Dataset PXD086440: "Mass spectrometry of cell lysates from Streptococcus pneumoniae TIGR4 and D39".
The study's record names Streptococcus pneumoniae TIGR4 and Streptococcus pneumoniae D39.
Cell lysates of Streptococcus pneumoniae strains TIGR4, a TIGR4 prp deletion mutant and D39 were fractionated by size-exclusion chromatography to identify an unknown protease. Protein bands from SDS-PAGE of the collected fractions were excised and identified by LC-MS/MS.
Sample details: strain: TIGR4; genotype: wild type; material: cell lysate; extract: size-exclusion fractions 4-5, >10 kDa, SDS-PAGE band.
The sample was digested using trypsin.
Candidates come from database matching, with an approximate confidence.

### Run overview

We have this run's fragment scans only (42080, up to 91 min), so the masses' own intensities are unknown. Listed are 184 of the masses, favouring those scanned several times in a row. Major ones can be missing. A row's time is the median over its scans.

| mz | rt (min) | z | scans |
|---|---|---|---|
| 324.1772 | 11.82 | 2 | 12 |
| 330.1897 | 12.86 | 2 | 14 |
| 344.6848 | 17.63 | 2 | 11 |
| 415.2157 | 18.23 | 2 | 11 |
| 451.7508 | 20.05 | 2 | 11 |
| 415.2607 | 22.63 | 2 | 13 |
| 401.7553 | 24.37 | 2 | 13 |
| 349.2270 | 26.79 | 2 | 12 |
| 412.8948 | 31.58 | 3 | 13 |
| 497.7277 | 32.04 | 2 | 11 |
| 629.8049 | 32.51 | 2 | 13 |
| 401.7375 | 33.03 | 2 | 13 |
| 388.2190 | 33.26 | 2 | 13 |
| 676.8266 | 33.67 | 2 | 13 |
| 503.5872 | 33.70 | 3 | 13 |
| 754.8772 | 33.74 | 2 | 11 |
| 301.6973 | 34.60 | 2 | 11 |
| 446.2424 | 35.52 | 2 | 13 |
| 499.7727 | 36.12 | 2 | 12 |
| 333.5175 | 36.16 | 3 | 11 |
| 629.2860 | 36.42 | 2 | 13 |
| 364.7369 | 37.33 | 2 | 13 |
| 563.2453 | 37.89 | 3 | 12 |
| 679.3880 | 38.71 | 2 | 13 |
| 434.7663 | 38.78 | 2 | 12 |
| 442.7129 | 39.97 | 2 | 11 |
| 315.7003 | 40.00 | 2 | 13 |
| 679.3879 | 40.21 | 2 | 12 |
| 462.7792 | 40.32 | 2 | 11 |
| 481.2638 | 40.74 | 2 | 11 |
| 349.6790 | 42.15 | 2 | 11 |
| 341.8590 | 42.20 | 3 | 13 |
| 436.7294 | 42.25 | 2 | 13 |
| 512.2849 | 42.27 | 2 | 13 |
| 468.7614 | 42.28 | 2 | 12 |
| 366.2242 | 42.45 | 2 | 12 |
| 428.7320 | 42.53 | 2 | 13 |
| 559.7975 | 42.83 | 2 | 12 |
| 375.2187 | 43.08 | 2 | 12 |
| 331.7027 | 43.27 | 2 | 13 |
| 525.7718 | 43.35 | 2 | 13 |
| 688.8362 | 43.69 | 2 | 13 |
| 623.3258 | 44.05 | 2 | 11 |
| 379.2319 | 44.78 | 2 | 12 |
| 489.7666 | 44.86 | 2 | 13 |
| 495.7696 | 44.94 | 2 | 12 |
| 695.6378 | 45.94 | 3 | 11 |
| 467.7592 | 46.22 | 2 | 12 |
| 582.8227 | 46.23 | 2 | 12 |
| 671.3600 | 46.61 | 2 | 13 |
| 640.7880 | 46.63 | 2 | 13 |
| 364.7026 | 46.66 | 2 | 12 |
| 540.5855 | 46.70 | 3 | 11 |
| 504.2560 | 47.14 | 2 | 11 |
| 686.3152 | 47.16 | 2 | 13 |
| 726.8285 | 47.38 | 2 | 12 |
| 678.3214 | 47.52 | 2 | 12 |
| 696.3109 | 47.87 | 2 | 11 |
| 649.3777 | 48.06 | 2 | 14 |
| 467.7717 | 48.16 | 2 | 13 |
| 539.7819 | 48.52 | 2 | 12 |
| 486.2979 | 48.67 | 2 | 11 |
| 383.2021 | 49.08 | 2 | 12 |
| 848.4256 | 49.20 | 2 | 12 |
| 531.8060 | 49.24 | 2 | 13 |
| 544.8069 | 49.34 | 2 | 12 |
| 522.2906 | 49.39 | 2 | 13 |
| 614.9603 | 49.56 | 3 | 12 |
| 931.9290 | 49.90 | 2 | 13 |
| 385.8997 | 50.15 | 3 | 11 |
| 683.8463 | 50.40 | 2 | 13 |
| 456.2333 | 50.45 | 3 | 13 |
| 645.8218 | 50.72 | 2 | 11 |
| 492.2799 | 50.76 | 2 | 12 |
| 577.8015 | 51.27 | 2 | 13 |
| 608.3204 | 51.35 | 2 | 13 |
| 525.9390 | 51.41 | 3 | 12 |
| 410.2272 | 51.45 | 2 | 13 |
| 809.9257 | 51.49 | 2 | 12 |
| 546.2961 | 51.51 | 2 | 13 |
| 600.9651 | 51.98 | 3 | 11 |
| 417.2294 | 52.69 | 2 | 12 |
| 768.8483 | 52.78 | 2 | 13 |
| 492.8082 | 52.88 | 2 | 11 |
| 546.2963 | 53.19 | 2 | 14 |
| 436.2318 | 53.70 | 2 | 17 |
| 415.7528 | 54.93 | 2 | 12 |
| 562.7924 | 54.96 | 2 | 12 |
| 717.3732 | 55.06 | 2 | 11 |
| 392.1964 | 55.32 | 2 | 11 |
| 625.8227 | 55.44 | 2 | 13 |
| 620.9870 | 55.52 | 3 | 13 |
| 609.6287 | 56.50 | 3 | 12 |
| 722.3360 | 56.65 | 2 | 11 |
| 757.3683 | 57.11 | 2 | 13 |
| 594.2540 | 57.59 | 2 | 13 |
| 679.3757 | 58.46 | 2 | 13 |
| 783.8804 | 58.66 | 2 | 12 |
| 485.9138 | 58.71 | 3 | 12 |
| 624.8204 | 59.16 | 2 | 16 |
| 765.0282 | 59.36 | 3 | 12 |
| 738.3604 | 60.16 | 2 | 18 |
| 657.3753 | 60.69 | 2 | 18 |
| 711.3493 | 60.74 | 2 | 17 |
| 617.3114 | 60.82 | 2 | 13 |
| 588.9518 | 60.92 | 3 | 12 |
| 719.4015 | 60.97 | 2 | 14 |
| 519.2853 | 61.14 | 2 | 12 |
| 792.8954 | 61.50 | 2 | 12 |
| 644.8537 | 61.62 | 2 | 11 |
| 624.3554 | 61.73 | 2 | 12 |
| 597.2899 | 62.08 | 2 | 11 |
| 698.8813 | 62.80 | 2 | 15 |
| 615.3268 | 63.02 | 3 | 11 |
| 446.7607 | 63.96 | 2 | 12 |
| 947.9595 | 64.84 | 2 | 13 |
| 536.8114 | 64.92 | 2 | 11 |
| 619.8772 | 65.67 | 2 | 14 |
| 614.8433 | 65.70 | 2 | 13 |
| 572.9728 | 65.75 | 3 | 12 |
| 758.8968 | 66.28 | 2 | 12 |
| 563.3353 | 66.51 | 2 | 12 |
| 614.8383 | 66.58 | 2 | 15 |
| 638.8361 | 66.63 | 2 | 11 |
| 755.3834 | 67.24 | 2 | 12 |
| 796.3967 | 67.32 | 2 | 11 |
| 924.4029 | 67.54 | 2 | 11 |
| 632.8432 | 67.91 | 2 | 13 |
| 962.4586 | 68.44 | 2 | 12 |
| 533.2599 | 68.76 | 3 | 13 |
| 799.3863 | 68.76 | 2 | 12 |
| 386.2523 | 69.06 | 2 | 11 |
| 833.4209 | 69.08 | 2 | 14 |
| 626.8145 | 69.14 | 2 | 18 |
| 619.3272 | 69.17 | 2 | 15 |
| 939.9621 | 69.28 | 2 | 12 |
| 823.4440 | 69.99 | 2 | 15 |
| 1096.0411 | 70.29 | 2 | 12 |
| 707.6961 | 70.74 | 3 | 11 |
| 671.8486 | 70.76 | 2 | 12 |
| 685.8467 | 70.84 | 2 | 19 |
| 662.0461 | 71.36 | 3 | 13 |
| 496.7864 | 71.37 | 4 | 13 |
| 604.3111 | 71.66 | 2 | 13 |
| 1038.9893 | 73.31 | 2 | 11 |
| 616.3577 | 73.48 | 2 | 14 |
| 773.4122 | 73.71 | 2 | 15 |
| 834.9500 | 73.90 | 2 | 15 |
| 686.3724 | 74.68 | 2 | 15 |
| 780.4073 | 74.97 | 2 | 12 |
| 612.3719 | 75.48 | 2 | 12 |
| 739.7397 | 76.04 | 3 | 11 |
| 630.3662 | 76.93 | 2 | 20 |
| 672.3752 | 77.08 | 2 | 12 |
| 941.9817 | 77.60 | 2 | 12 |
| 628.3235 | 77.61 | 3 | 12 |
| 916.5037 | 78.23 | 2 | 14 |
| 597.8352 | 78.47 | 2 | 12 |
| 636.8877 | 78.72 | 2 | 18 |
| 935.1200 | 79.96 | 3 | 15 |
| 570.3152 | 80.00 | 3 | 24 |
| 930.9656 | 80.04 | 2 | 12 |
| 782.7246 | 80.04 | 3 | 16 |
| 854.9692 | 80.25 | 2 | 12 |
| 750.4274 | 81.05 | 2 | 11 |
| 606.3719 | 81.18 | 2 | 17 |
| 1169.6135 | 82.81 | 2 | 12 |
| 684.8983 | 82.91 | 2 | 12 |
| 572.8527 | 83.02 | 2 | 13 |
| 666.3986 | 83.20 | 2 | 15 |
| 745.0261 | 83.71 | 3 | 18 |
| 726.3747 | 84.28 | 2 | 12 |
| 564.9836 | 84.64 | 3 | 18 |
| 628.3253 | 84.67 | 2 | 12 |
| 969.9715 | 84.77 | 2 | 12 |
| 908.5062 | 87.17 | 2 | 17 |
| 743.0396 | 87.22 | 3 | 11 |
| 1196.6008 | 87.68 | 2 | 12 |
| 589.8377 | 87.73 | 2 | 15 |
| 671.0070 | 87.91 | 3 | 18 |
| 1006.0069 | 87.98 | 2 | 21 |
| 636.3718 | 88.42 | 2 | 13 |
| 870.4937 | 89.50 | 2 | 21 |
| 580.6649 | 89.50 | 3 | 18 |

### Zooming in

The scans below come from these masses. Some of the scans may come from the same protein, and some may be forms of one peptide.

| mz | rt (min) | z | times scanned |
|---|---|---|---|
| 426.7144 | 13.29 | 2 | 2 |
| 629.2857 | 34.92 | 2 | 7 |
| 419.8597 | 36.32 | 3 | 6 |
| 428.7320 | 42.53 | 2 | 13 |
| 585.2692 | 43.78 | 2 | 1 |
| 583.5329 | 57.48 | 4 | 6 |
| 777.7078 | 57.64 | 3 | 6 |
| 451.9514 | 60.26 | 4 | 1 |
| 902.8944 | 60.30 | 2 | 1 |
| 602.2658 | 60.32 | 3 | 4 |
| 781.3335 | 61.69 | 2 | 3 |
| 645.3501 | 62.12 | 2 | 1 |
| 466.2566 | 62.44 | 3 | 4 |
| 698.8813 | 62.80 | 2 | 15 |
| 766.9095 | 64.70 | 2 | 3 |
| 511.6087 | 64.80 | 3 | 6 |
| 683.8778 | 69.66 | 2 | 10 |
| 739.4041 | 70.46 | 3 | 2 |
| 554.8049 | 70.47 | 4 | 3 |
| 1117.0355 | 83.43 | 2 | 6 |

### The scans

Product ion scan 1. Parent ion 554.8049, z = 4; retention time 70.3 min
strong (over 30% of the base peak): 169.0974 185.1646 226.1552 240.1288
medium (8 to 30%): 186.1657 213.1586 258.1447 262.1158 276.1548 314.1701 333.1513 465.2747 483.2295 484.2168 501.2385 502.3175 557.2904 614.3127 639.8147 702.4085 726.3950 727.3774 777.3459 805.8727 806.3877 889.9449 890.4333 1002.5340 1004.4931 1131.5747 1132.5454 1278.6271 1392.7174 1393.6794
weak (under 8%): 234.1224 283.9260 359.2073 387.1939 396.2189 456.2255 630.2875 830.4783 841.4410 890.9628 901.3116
Shortlist: {"VLPKPAAFNFEGDKAELIEK": "90%"}
Fragment matches: 169.0974 (PA internal), 185.1646 (a2), 186.1657 (a2 M+1), 213.1586 (b2), 226.1552 (PK internal), 234.1224 (FN-CO internal), 258.1447 (y2-H2O), 262.1158 (FN internal), 276.1548 (y2), 314.1701 (AEL internal), 333.1513 (AFN internal), 502.3175 (y4), 557.2904 (y10-H2O^2), 702.4085 (y6), 830.4783 (y7), 841.4410 (y15^2), 889.9449 (y16^2), 1002.5340 (y9), 1131.5747 (y10), 1278.6271 (y11), 1392.7174 (y12)

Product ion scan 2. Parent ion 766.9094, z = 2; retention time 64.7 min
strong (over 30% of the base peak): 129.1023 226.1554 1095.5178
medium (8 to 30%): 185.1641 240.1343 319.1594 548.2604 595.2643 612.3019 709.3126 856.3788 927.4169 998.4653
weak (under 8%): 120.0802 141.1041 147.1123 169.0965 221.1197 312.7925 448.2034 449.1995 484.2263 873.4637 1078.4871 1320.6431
Shortlist: {"VLPKPAAFNFEGDK": "99%"}
Fragment matches: 120.0802 (F immonium), 129.1023 (y1-H2O), 147.1123 (y1), 169.0965 (PA internal), 185.1641 (a2), 226.1554 (PK internal), 240.1343 (PAA internal), 319.1594 (y3), 448.2034 (y4), 548.2604 (y10^2), 595.2643 (y5), 612.3019 (y11^2), 709.3126 (y6), 856.3788 (y7), 927.4169 (y8), 998.4653 (y9), 1078.4871 (y10-NH3), 1095.5178 (y10), 1320.6431 (y12)

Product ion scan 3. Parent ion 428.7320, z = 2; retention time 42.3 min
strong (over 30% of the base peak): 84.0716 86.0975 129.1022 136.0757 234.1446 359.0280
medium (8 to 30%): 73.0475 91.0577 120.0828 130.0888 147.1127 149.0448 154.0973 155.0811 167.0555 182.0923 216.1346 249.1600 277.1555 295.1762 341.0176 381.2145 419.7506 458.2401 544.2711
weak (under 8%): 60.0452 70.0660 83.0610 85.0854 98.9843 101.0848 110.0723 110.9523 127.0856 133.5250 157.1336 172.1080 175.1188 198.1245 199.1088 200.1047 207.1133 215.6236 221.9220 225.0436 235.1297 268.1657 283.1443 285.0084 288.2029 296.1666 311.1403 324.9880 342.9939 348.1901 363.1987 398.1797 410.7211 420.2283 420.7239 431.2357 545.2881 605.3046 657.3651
Shortlist: {"QALYFSK": "99%"}
Fragment matches: 60.0452 (S immonium), 86.0975 (L/I immonium), 120.0828 (F immonium), 129.1022 (y1-H2O), 130.0888 (y1-NH3), 136.0757 (Y immonium), 147.1127 (y1), 172.1080 (a2), 182.0923 (b2-H2O), 200.1047 (b2), 216.1346 (y2-H2O), 234.1446 (y2), 249.1600 (LY-CO internal), 277.1555 (LY internal), 283.1443 (YF-CO internal), 295.1762 (b3-H2O), 311.1403 (YF internal), 348.1901 (ALY internal), 363.1987 (y3-H2O), 381.2145 (y3), 458.2401 (b4-H2O), 544.2711 (y4), 605.3046 (b5-H2O), 657.3651 (y5)

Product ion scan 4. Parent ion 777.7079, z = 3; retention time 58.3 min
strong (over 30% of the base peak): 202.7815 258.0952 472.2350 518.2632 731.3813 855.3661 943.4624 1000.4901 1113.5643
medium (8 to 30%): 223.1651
Shortlist: {"APEDGKPC(cam)VTYIGPDGAGHYVK": "60%"}
Fragment matches: 472.2350 (y9^2), 731.3813 (y7), 855.3661 (b8), 943.4624 (y9), 1000.4901 (y10), 1113.5643 (y11)

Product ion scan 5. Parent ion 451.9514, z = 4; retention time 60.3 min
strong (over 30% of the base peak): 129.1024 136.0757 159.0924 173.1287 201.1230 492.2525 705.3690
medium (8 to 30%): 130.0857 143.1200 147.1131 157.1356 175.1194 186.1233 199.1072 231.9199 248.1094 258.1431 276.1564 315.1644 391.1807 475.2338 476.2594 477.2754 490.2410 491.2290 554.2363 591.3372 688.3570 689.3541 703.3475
Shortlist: {"DKEGTFHYSWYDEK": "90%"}
Fragment matches: 129.1024 (y1-H2O), 130.0857 (y1-NH3), 136.0757 (Y immonium), 147.1131 (y1), 159.0924 (W immonium), 258.1431 (y2-H2O), 276.1564 (y2), 315.1644 (KEG internal), 391.1807 (y3), 554.2363 (y4)

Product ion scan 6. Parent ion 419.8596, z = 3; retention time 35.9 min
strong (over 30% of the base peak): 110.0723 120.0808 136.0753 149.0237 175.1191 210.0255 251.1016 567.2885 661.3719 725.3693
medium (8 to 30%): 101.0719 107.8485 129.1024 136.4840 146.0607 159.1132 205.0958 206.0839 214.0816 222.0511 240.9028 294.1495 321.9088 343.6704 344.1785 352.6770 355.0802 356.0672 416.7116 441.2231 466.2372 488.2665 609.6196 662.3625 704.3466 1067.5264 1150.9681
Shortlist: {"DYFGAHTYQR": "99%"}
Fragment matches: 101.0719 (Q immonium), 110.0723 (H immonium), 120.0808 (F immonium), 136.0753 (Y immonium), 175.1191 (y1), 205.0958 (FG internal), 251.1016 (a2), 343.6704 (y5-H2O^2), 352.6770 (y5^2), 466.2372 (y3), 567.2885 (y4), 704.3466 (y5)

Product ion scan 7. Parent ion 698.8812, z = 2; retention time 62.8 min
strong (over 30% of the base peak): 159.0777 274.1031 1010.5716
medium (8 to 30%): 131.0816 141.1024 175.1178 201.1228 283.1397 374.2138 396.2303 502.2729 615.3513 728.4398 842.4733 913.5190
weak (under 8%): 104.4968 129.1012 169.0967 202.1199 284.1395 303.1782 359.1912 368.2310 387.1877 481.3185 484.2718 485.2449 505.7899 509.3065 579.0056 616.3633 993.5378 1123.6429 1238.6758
Shortlist: {"SADLPANLIQAQR": "99%"}
Fragment matches: 131.0816 (a2), 141.1024 (PA-CO internal), 159.0777 (b2), 169.0967 (PA internal), 175.1178 (y1), 274.1031 (b3), 283.1397 (PAN internal), 303.1782 (y2), 359.1912 (a4), 374.2138 (y3), 387.1877 (b4), 485.2449 (y4-NH3), 502.2729 (y4), 505.7899 (y9^2), 509.3065 (PANLI internal), 615.3513 (y5), 728.4398 (y6), 842.4733 (y7), 913.5190 (y8), 993.5378 (y9-NH3), 1010.5716 (y9), 1123.6429 (y10), 1238.6758 (y11)

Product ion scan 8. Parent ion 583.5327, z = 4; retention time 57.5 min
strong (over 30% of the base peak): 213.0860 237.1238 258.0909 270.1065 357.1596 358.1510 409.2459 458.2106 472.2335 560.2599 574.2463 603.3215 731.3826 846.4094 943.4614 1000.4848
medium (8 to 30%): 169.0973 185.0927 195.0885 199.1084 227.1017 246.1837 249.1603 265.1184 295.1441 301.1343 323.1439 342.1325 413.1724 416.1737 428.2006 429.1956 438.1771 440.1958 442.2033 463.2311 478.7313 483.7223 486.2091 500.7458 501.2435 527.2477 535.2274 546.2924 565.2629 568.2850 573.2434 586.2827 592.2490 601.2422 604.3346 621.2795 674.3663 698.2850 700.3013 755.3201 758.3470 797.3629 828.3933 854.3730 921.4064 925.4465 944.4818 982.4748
Shortlist: {"APEDGKPC(cam)VTYIGPDGAGHYVK": "90%"}
Fragment matches: 169.0973 (b2), 246.1837 (y2), 270.1065 (GPD internal), 323.1439 (GAGH internal), 342.1325 (PED internal), 357.1596 (PC(cam)V internal), 358.1510 (GHY internal), 409.2459 (y3), 413.1724 (b4), 463.2311 (y9-H2O^2), 472.2335 (y9^2), 500.7458 (y10^2), 501.2435 (y10^2 M+1), 527.2477 (PEDGK internal), 535.2274 (PDGAGH internal), 603.3215 (y5), 674.3663 (y6), 731.3826 (y7), 828.3933 (y8-H2O), 846.4094 (y8), 925.4465 (y9-H2O), 943.4614 (y9), 982.4748 (y10-H2O), 1000.4848 (y10)

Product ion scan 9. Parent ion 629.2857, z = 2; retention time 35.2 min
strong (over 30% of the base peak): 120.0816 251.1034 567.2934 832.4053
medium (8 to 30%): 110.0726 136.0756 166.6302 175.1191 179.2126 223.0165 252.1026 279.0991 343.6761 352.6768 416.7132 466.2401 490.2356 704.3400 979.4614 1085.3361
Same neutral mass as scan 6, at another charge. Shared peaks include scan 6's y1, y3, y4, y5 and y5^2.
Shortlist: {"DYFGAHTYQR": "99%"}
Fragment matches: 110.0726 (H immonium), 120.0816 (F immonium), 136.0756 (Y immonium), 175.1191 (y1), 251.1034 (a2), 279.0991 (b2), 343.6761 (y5-H2O^2), 352.6768 (y5^2), 416.7132 (y7^2), 466.2401 (y3), 490.2356 (y8^2), 567.2934 (y4), 704.3400 (y5), 832.4053 (y7), 979.4614 (y8)

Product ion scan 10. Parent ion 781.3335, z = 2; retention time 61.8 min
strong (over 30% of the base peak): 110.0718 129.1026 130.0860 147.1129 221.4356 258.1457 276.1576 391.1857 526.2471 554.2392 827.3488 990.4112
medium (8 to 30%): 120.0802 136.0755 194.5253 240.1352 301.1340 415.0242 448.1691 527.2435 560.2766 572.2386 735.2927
Compared with scan 5, this peptide measures about 243.12 Da lighter. Recurring here: that scan's y1, y2, y3 and y4.
Shortlist: {"EGTFHYSWYDEK": "99%"}
Fragment matches: 110.0718 (H immonium), 120.0802 (F immonium), 129.1026 (y1-H2O), 130.0860 (y1-NH3), 136.0755 (Y immonium), 147.1129 (y1), 258.1457 (y2-H2O), 276.1576 (y2), 391.1857 (y3), 554.2392 (y4), 572.2386 (b5), 735.2927 (b6), 827.3488 (y6), 990.4112 (y7)

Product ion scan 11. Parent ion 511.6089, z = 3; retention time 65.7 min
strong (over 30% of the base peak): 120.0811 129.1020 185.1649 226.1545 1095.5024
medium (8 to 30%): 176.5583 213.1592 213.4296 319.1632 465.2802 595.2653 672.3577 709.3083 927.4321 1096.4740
The same neutral mass as scan 2, in a different charge state. Shared peaks include that scan's y3, y5, y6, y8 and y10.
Shortlist: {"VLPKPAAFNFEGDK": "90%"}
Fragment matches: 120.0811 (F immonium), 129.1020 (y1-H2O), 185.1649 (a2), 213.1592 (b2), 226.1545 (PK internal), 319.1632 (y3), 465.2802 (PKPAA internal), 595.2653 (y5), 709.3083 (y6), 927.4321 (y8), 1095.5024 (y10)

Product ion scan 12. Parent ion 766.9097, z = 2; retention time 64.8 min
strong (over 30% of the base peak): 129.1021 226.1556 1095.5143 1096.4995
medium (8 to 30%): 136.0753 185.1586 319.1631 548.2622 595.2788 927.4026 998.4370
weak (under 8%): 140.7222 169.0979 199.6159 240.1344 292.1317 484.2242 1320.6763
Same neutral mass as scan 11, at another charge. Recurring here: scan 11's y3, y5 and y10.
Shortlist: {"VLPKPAAFNFEGDK": "90%"}
Fragment matches: 129.1021 (y1-H2O), 240.1344 (PAA internal), 319.1631 (y3), 548.2622 (y10^2), 595.2788 (y5), 1095.5143 (y10), 1320.6763 (y12)

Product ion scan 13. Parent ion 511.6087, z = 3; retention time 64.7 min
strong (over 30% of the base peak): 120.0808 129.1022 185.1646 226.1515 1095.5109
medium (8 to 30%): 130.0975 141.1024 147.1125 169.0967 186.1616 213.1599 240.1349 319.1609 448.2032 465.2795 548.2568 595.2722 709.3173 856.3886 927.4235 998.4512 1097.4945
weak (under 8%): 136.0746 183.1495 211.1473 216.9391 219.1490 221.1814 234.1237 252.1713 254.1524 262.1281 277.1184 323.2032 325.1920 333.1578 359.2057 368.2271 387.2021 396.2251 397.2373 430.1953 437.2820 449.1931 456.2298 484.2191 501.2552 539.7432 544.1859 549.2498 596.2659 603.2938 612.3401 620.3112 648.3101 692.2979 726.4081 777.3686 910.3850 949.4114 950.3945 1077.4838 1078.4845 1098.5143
The same neutral mass as scan 2, at another charge and at about the same time. Recurring here: scan 2's y4, y5, y6, y7, y8, y9, y10 and y10^2.
Shortlist: {"VLPKPAAFNFEGDK": "99%"}
Fragment matches: 120.0808 (F immonium), 129.1022 (y1-H2O), 141.1024 (PA-CO internal), 147.1125 (y1), 169.0967 (PA internal), 185.1646 (a2), 211.1473 (b4-NH3^2), 213.1599 (b2), 240.1349 (PAA internal), 277.1184 (FE internal), 319.1609 (y3), 333.1578 (AFN internal), 368.2271 (KPAA internal), 387.2021 (PAAF internal), 430.1953 (y4-H2O), 448.2032 (y4), 465.2795 (PKPAA internal), 539.7432 (y10-NH3^2), 548.2568 (y10^2), 595.2722 (y5), 603.2938 (y11-H2O^2), 648.3101 (PAAFNF internal), 692.2979 (y6-NH3), 709.3173 (y6), 856.3886 (y7), 910.3850 (y8-NH3), 927.4235 (y8), 998.4512 (y9), 1078.4845 (y10-NH3), 1095.5109 (y10)

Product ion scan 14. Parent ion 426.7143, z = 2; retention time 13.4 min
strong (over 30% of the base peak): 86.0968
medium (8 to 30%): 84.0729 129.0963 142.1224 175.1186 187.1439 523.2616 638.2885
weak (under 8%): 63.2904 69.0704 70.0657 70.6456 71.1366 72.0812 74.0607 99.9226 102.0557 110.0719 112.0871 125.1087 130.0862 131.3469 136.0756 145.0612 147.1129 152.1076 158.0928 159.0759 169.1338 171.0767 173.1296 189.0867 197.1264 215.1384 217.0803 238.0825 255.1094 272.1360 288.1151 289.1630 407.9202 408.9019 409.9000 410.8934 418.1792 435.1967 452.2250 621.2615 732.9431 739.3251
Shortlist: {"ITDAYNR": "99%"}
Fragment matches: 74.0607 (T immonium), 86.0968 (L/I immonium), 112.0871 (R-NH3 immonium), 136.0756 (Y immonium), 158.0928 (y1-NH3), 175.1186 (y1), 187.1439 (a2), 189.0867 (TD-CO internal), 197.1264 (b2-H2O), 215.1384 (b2), 217.0803 (TD internal), 272.1360 (y2-NH3), 289.1630 (y2), 435.1967 (y3-NH3), 452.2250 (y3), 523.2616 (y4), 621.2615 (y5-NH3), 638.2885 (y5)

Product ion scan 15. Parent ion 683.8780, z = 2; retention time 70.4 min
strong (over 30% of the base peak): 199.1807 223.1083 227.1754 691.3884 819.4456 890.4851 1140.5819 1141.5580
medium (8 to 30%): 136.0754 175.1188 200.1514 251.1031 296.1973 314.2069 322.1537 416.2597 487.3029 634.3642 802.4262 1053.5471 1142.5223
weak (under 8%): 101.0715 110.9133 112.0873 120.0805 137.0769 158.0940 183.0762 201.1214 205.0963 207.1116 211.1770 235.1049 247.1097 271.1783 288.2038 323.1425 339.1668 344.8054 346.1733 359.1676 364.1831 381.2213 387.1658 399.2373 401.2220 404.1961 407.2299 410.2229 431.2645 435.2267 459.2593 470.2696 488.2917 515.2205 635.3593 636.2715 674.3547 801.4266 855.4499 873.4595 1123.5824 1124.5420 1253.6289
Shortlist: {"IISYAQGFAQLR": "99%"}
Fragment matches: 101.0715 (Q immonium), 112.0873 (R-NH3 immonium), 120.0805 (F immonium), 136.0754 (Y immonium), 137.0769 (Y immonium M+1), 158.0940 (y1-NH3), 175.1188 (y1), 199.1807 (a2), 201.1214 (IS internal), 205.0963 (GF internal), 223.1083 (SY-CO internal), 227.1754 (b2), 251.1031 (SY internal), 271.1783 (y2-NH3), 288.2038 (y2), 296.1973 (b3-H2O), 314.2069 (b3), 399.2373 (y3-NH3), 410.2229 (y7^2), 416.2597 (y3), 435.2267 (ISYA internal), 459.2593 (b4-H2O), 470.2696 (y4-NH3), 487.3029 (y4), 634.3642 (y5), 674.3547 (y6-NH3), 691.3884 (y6), 802.4262 (y7-NH3), 819.4456 (y7), 873.4595 (y8-NH3), 890.4851 (y8), 1053.5471 (y9), 1140.5819 (y10)

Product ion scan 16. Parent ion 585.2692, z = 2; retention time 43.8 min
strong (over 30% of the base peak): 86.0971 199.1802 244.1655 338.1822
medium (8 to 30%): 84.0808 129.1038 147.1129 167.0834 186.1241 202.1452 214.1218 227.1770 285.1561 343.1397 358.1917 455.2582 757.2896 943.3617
Shortlist: {"IIADSGC(cam)DYR": "90%"}
Fragment matches: 86.0971 (L/I immonium), 199.1802 (a2), 227.1770 (b2), 338.1822 (y2), 757.2896 (y6), 943.3617 (y8)

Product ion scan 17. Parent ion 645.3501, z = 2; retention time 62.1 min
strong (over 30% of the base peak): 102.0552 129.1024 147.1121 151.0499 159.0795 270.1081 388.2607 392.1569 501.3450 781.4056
Shortlist: {"ASETGTLELLQK": "75%"}
Fragment matches: 102.0552 (E immonium), 129.1024 (y1-H2O), 147.1121 (y1), 159.0795 (b2), 270.1081 (b3-H2O), 388.2607 (y3), 501.3450 (y4)

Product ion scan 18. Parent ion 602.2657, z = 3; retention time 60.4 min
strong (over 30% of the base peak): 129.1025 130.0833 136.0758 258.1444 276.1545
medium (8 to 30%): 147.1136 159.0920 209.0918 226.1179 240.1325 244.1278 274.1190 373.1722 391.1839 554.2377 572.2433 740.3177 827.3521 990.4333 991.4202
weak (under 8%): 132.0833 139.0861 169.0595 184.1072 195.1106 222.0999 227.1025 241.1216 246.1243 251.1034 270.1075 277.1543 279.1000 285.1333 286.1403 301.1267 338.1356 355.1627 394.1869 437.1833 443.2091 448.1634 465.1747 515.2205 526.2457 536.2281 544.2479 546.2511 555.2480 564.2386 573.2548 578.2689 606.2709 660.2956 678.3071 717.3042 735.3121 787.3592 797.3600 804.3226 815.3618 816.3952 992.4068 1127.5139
The same neutral mass as scan 5, at another charge and at about the same time. Recurring here: scan 5's y1, y2, y3 and y4.
Shortlist: {"DKEGTFHYSWYDEK": "99%"}
Fragment matches: 129.1025 (y1-H2O), 136.0758 (Y immonium), 147.1136 (y1), 159.0920 (W immonium), 226.1179 (b2-H2O), 227.1025 (b2-NH3), 244.1278 (b2), 246.1243 (SW-CO internal), 251.1034 (YS internal), 258.1444 (y2-H2O), 274.1190 (SW internal), 276.1545 (y2), 285.1333 (FH internal), 301.1267 (HY internal), 355.1627 (b3-H2O), 373.1722 (b3), 391.1839 (y3), 437.1833 (YSW internal), 465.1747 (WYD internal), 536.2281 (y4-H2O), 554.2377 (y4), 555.2480 (y8-H2O^2), 564.2386 (y8^2), 660.2956 (b6-H2O), 678.3071 (b6), 740.3177 (y5), 797.3600 (b7-H2O), 815.3618 (b7), 827.3521 (y6), 990.4333 (y7)

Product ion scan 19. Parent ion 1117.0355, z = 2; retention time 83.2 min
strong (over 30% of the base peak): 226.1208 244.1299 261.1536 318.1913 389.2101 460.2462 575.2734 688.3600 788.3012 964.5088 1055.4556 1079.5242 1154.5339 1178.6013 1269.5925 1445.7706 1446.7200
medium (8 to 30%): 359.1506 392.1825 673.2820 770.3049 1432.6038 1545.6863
Shortlist: {"KDDEGQDGPIVDYILDAAGNK": "99%"}
Fragment matches: 226.1208 (b2-H2O), 244.1299 (b2), 261.1536 (y2), 359.1506 (b3), 389.2101 (y4), 460.2462 (y5), 575.2734 (y6), 673.2820 (b6), 688.3600 (y7), 770.3049 (b7-H2O), 788.3012 (b7), 964.5088 (y9), 1055.4556 (b10), 1079.5242 (y10), 1154.5339 (b11), 1178.6013 (y11), 1432.6038 (b13), 1445.7706 (y14), 1545.6863 (b14)

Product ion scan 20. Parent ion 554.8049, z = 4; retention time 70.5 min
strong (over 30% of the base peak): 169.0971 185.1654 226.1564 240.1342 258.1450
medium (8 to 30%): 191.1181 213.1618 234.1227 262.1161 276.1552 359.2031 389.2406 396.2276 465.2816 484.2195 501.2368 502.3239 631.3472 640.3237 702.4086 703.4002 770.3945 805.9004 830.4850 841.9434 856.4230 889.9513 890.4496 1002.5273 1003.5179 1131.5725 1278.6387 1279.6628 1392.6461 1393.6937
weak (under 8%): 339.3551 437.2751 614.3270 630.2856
Same precursor as scan 1 and at about the same time. Shared peaks include scan 1's y2, y4, y6, y7, y9, y10, y11 and y16^2.
Shortlist: {"VLPKPAAFNFEGDKAELIEK": "99%"}
Fragment matches: 169.0971 (PA internal), 185.1654 (a2), 213.1618 (b2), 226.1564 (PK internal), 234.1227 (FN-CO internal), 240.1342 (PAA internal), 258.1450 (y2-H2O), 262.1161 (FN internal), 276.1552 (y2), 389.2406 (y3), 465.2816 (PKPAA internal), 502.3239 (y4), 702.4086 (y6), 770.3945 (y13^2), 805.9004 (y14^2), 830.4850 (y7), 889.9513 (y16^2), 890.4496 (y16^2 M+1), 1002.5273 (y9), 1131.5725 (y10), 1278.6387 (y11)

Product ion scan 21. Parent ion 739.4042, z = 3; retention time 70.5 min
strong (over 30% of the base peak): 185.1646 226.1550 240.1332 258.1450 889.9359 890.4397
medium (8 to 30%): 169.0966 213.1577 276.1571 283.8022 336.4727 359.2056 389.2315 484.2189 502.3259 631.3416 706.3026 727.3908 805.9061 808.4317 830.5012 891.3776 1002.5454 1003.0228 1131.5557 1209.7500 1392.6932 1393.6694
The same neutral mass as scan 1, in a different charge state and at about the same time. Shared peaks include scan 1's b2, y2, y4, y9, y12 and y16^2.
Shortlist: {"VLPKPAAFNFEGDKAELIEK": "90%"}
Fragment matches: 185.1646 (a2), 213.1577 (b2), 240.1332 (PAA internal), 258.1450 (y2-H2O), 276.1571 (y2), 502.3259 (y4), 805.9061 (y14^2), 830.5012 (y7), 889.9359 (y16^2), 890.4397 (y16^2 M+1), 1002.5454 (y9), 1392.6932 (y12)

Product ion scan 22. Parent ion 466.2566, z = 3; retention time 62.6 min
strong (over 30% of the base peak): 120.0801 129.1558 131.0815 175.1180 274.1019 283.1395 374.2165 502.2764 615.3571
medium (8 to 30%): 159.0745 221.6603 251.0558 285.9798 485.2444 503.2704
The same neutral mass as scan 7, at another charge and at about the same time. Recurring here: scan 7's b2, b3, y1, y3, y4 and y5.
Shortlist: {"SADLPANLIQAQR": "99%"}
Fragment matches: 131.0815 (a2), 159.0745 (b2), 175.1180 (y1), 274.1019 (b3), 283.1395 (PAN internal), 374.2165 (y3), 485.2444 (y4-NH3), 502.2764 (y4), 615.3571 (y5)

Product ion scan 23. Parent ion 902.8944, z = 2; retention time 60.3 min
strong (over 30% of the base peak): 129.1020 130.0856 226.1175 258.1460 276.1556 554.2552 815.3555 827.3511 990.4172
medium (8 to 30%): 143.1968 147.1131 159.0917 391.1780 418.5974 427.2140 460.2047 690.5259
The same neutral mass as scan 18, in a different charge state and at about the same time. Shared peaks include that scan's b7, y1, y2, y3, y6 and y7.
Shortlist: {"DKEGTFHYSWYDEK": "90%"}
Fragment matches: 129.1020 (y1-H2O), 130.0856 (y1-NH3), 147.1131 (y1), 159.0917 (W immonium), 226.1175 (b2-H2O), 258.1460 (y2-H2O), 276.1556 (y2), 391.1780 (y3), 554.2552 (y4), 815.3555 (b7), 827.3511 (y6), 990.4172 (y7)

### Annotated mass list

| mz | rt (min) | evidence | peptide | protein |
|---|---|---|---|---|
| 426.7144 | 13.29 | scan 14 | ITDAYNR | gnd |
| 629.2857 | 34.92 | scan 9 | DYFGAHTYQR | gnd |
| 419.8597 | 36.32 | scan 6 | DYFGAHTYQR | gnd |
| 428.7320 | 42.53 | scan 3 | QALYFSK | gnd |
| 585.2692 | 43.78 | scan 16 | IIADSGC(cam)DYR | SP_0742 |
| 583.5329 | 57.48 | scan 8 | APEDGKPC(cam)VTYIGPDGAGHYVK | gnd |
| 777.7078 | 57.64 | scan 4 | APEDGKPC(cam)VTYIGPDGAGHYVK (uncertain) | gnd, if the peptide is right |
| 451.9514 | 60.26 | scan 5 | DKEGTFHYSWYDEK | gnd |
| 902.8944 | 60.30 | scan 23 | DKEGTFHYSWYDEK | gnd |
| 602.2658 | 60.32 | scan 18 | DKEGTFHYSWYDEK | gnd |
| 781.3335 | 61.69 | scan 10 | EGTFHYSWYDEK | gnd |
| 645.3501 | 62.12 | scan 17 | ASETGTLELLQK (uncertain) | SP_0742, if the peptide is right |
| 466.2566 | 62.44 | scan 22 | SADLPANLIQAQR | gnd |
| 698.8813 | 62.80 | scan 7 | SADLPANLIQAQR | gnd |
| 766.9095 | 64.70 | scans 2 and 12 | VLPKPAAFNFEGDK | gnd |
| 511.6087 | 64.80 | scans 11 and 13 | VLPKPAAFNFEGDK | gnd |
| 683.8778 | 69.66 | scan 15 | IISYAQGFAQLR | gnd |
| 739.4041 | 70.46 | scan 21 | VLPKPAAFNFEGDKAELIEK | gnd |
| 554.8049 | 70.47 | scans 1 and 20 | VLPKPAAFNFEGDKAELIEK | gnd |
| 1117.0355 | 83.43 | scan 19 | KDDEGQDGPIVDYILDAAGNK | gnd |

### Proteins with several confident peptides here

- Scans 1, 2, 3, 5, 6, 7, 8, 9, 10, 11, 12, 13, 14, 15, 18, 19, 20, 21, 22 and 23: 11 peptides of 6-phosphogluconate dehydrogenase, decarboxylating (gnd, A0A0H2ZLA5). These scans cover residues 163-184, 243-263, 305-324, 327-345, 378-384, 437-459 and 461-474 of its 474 residues. Scan 4 may belong here too.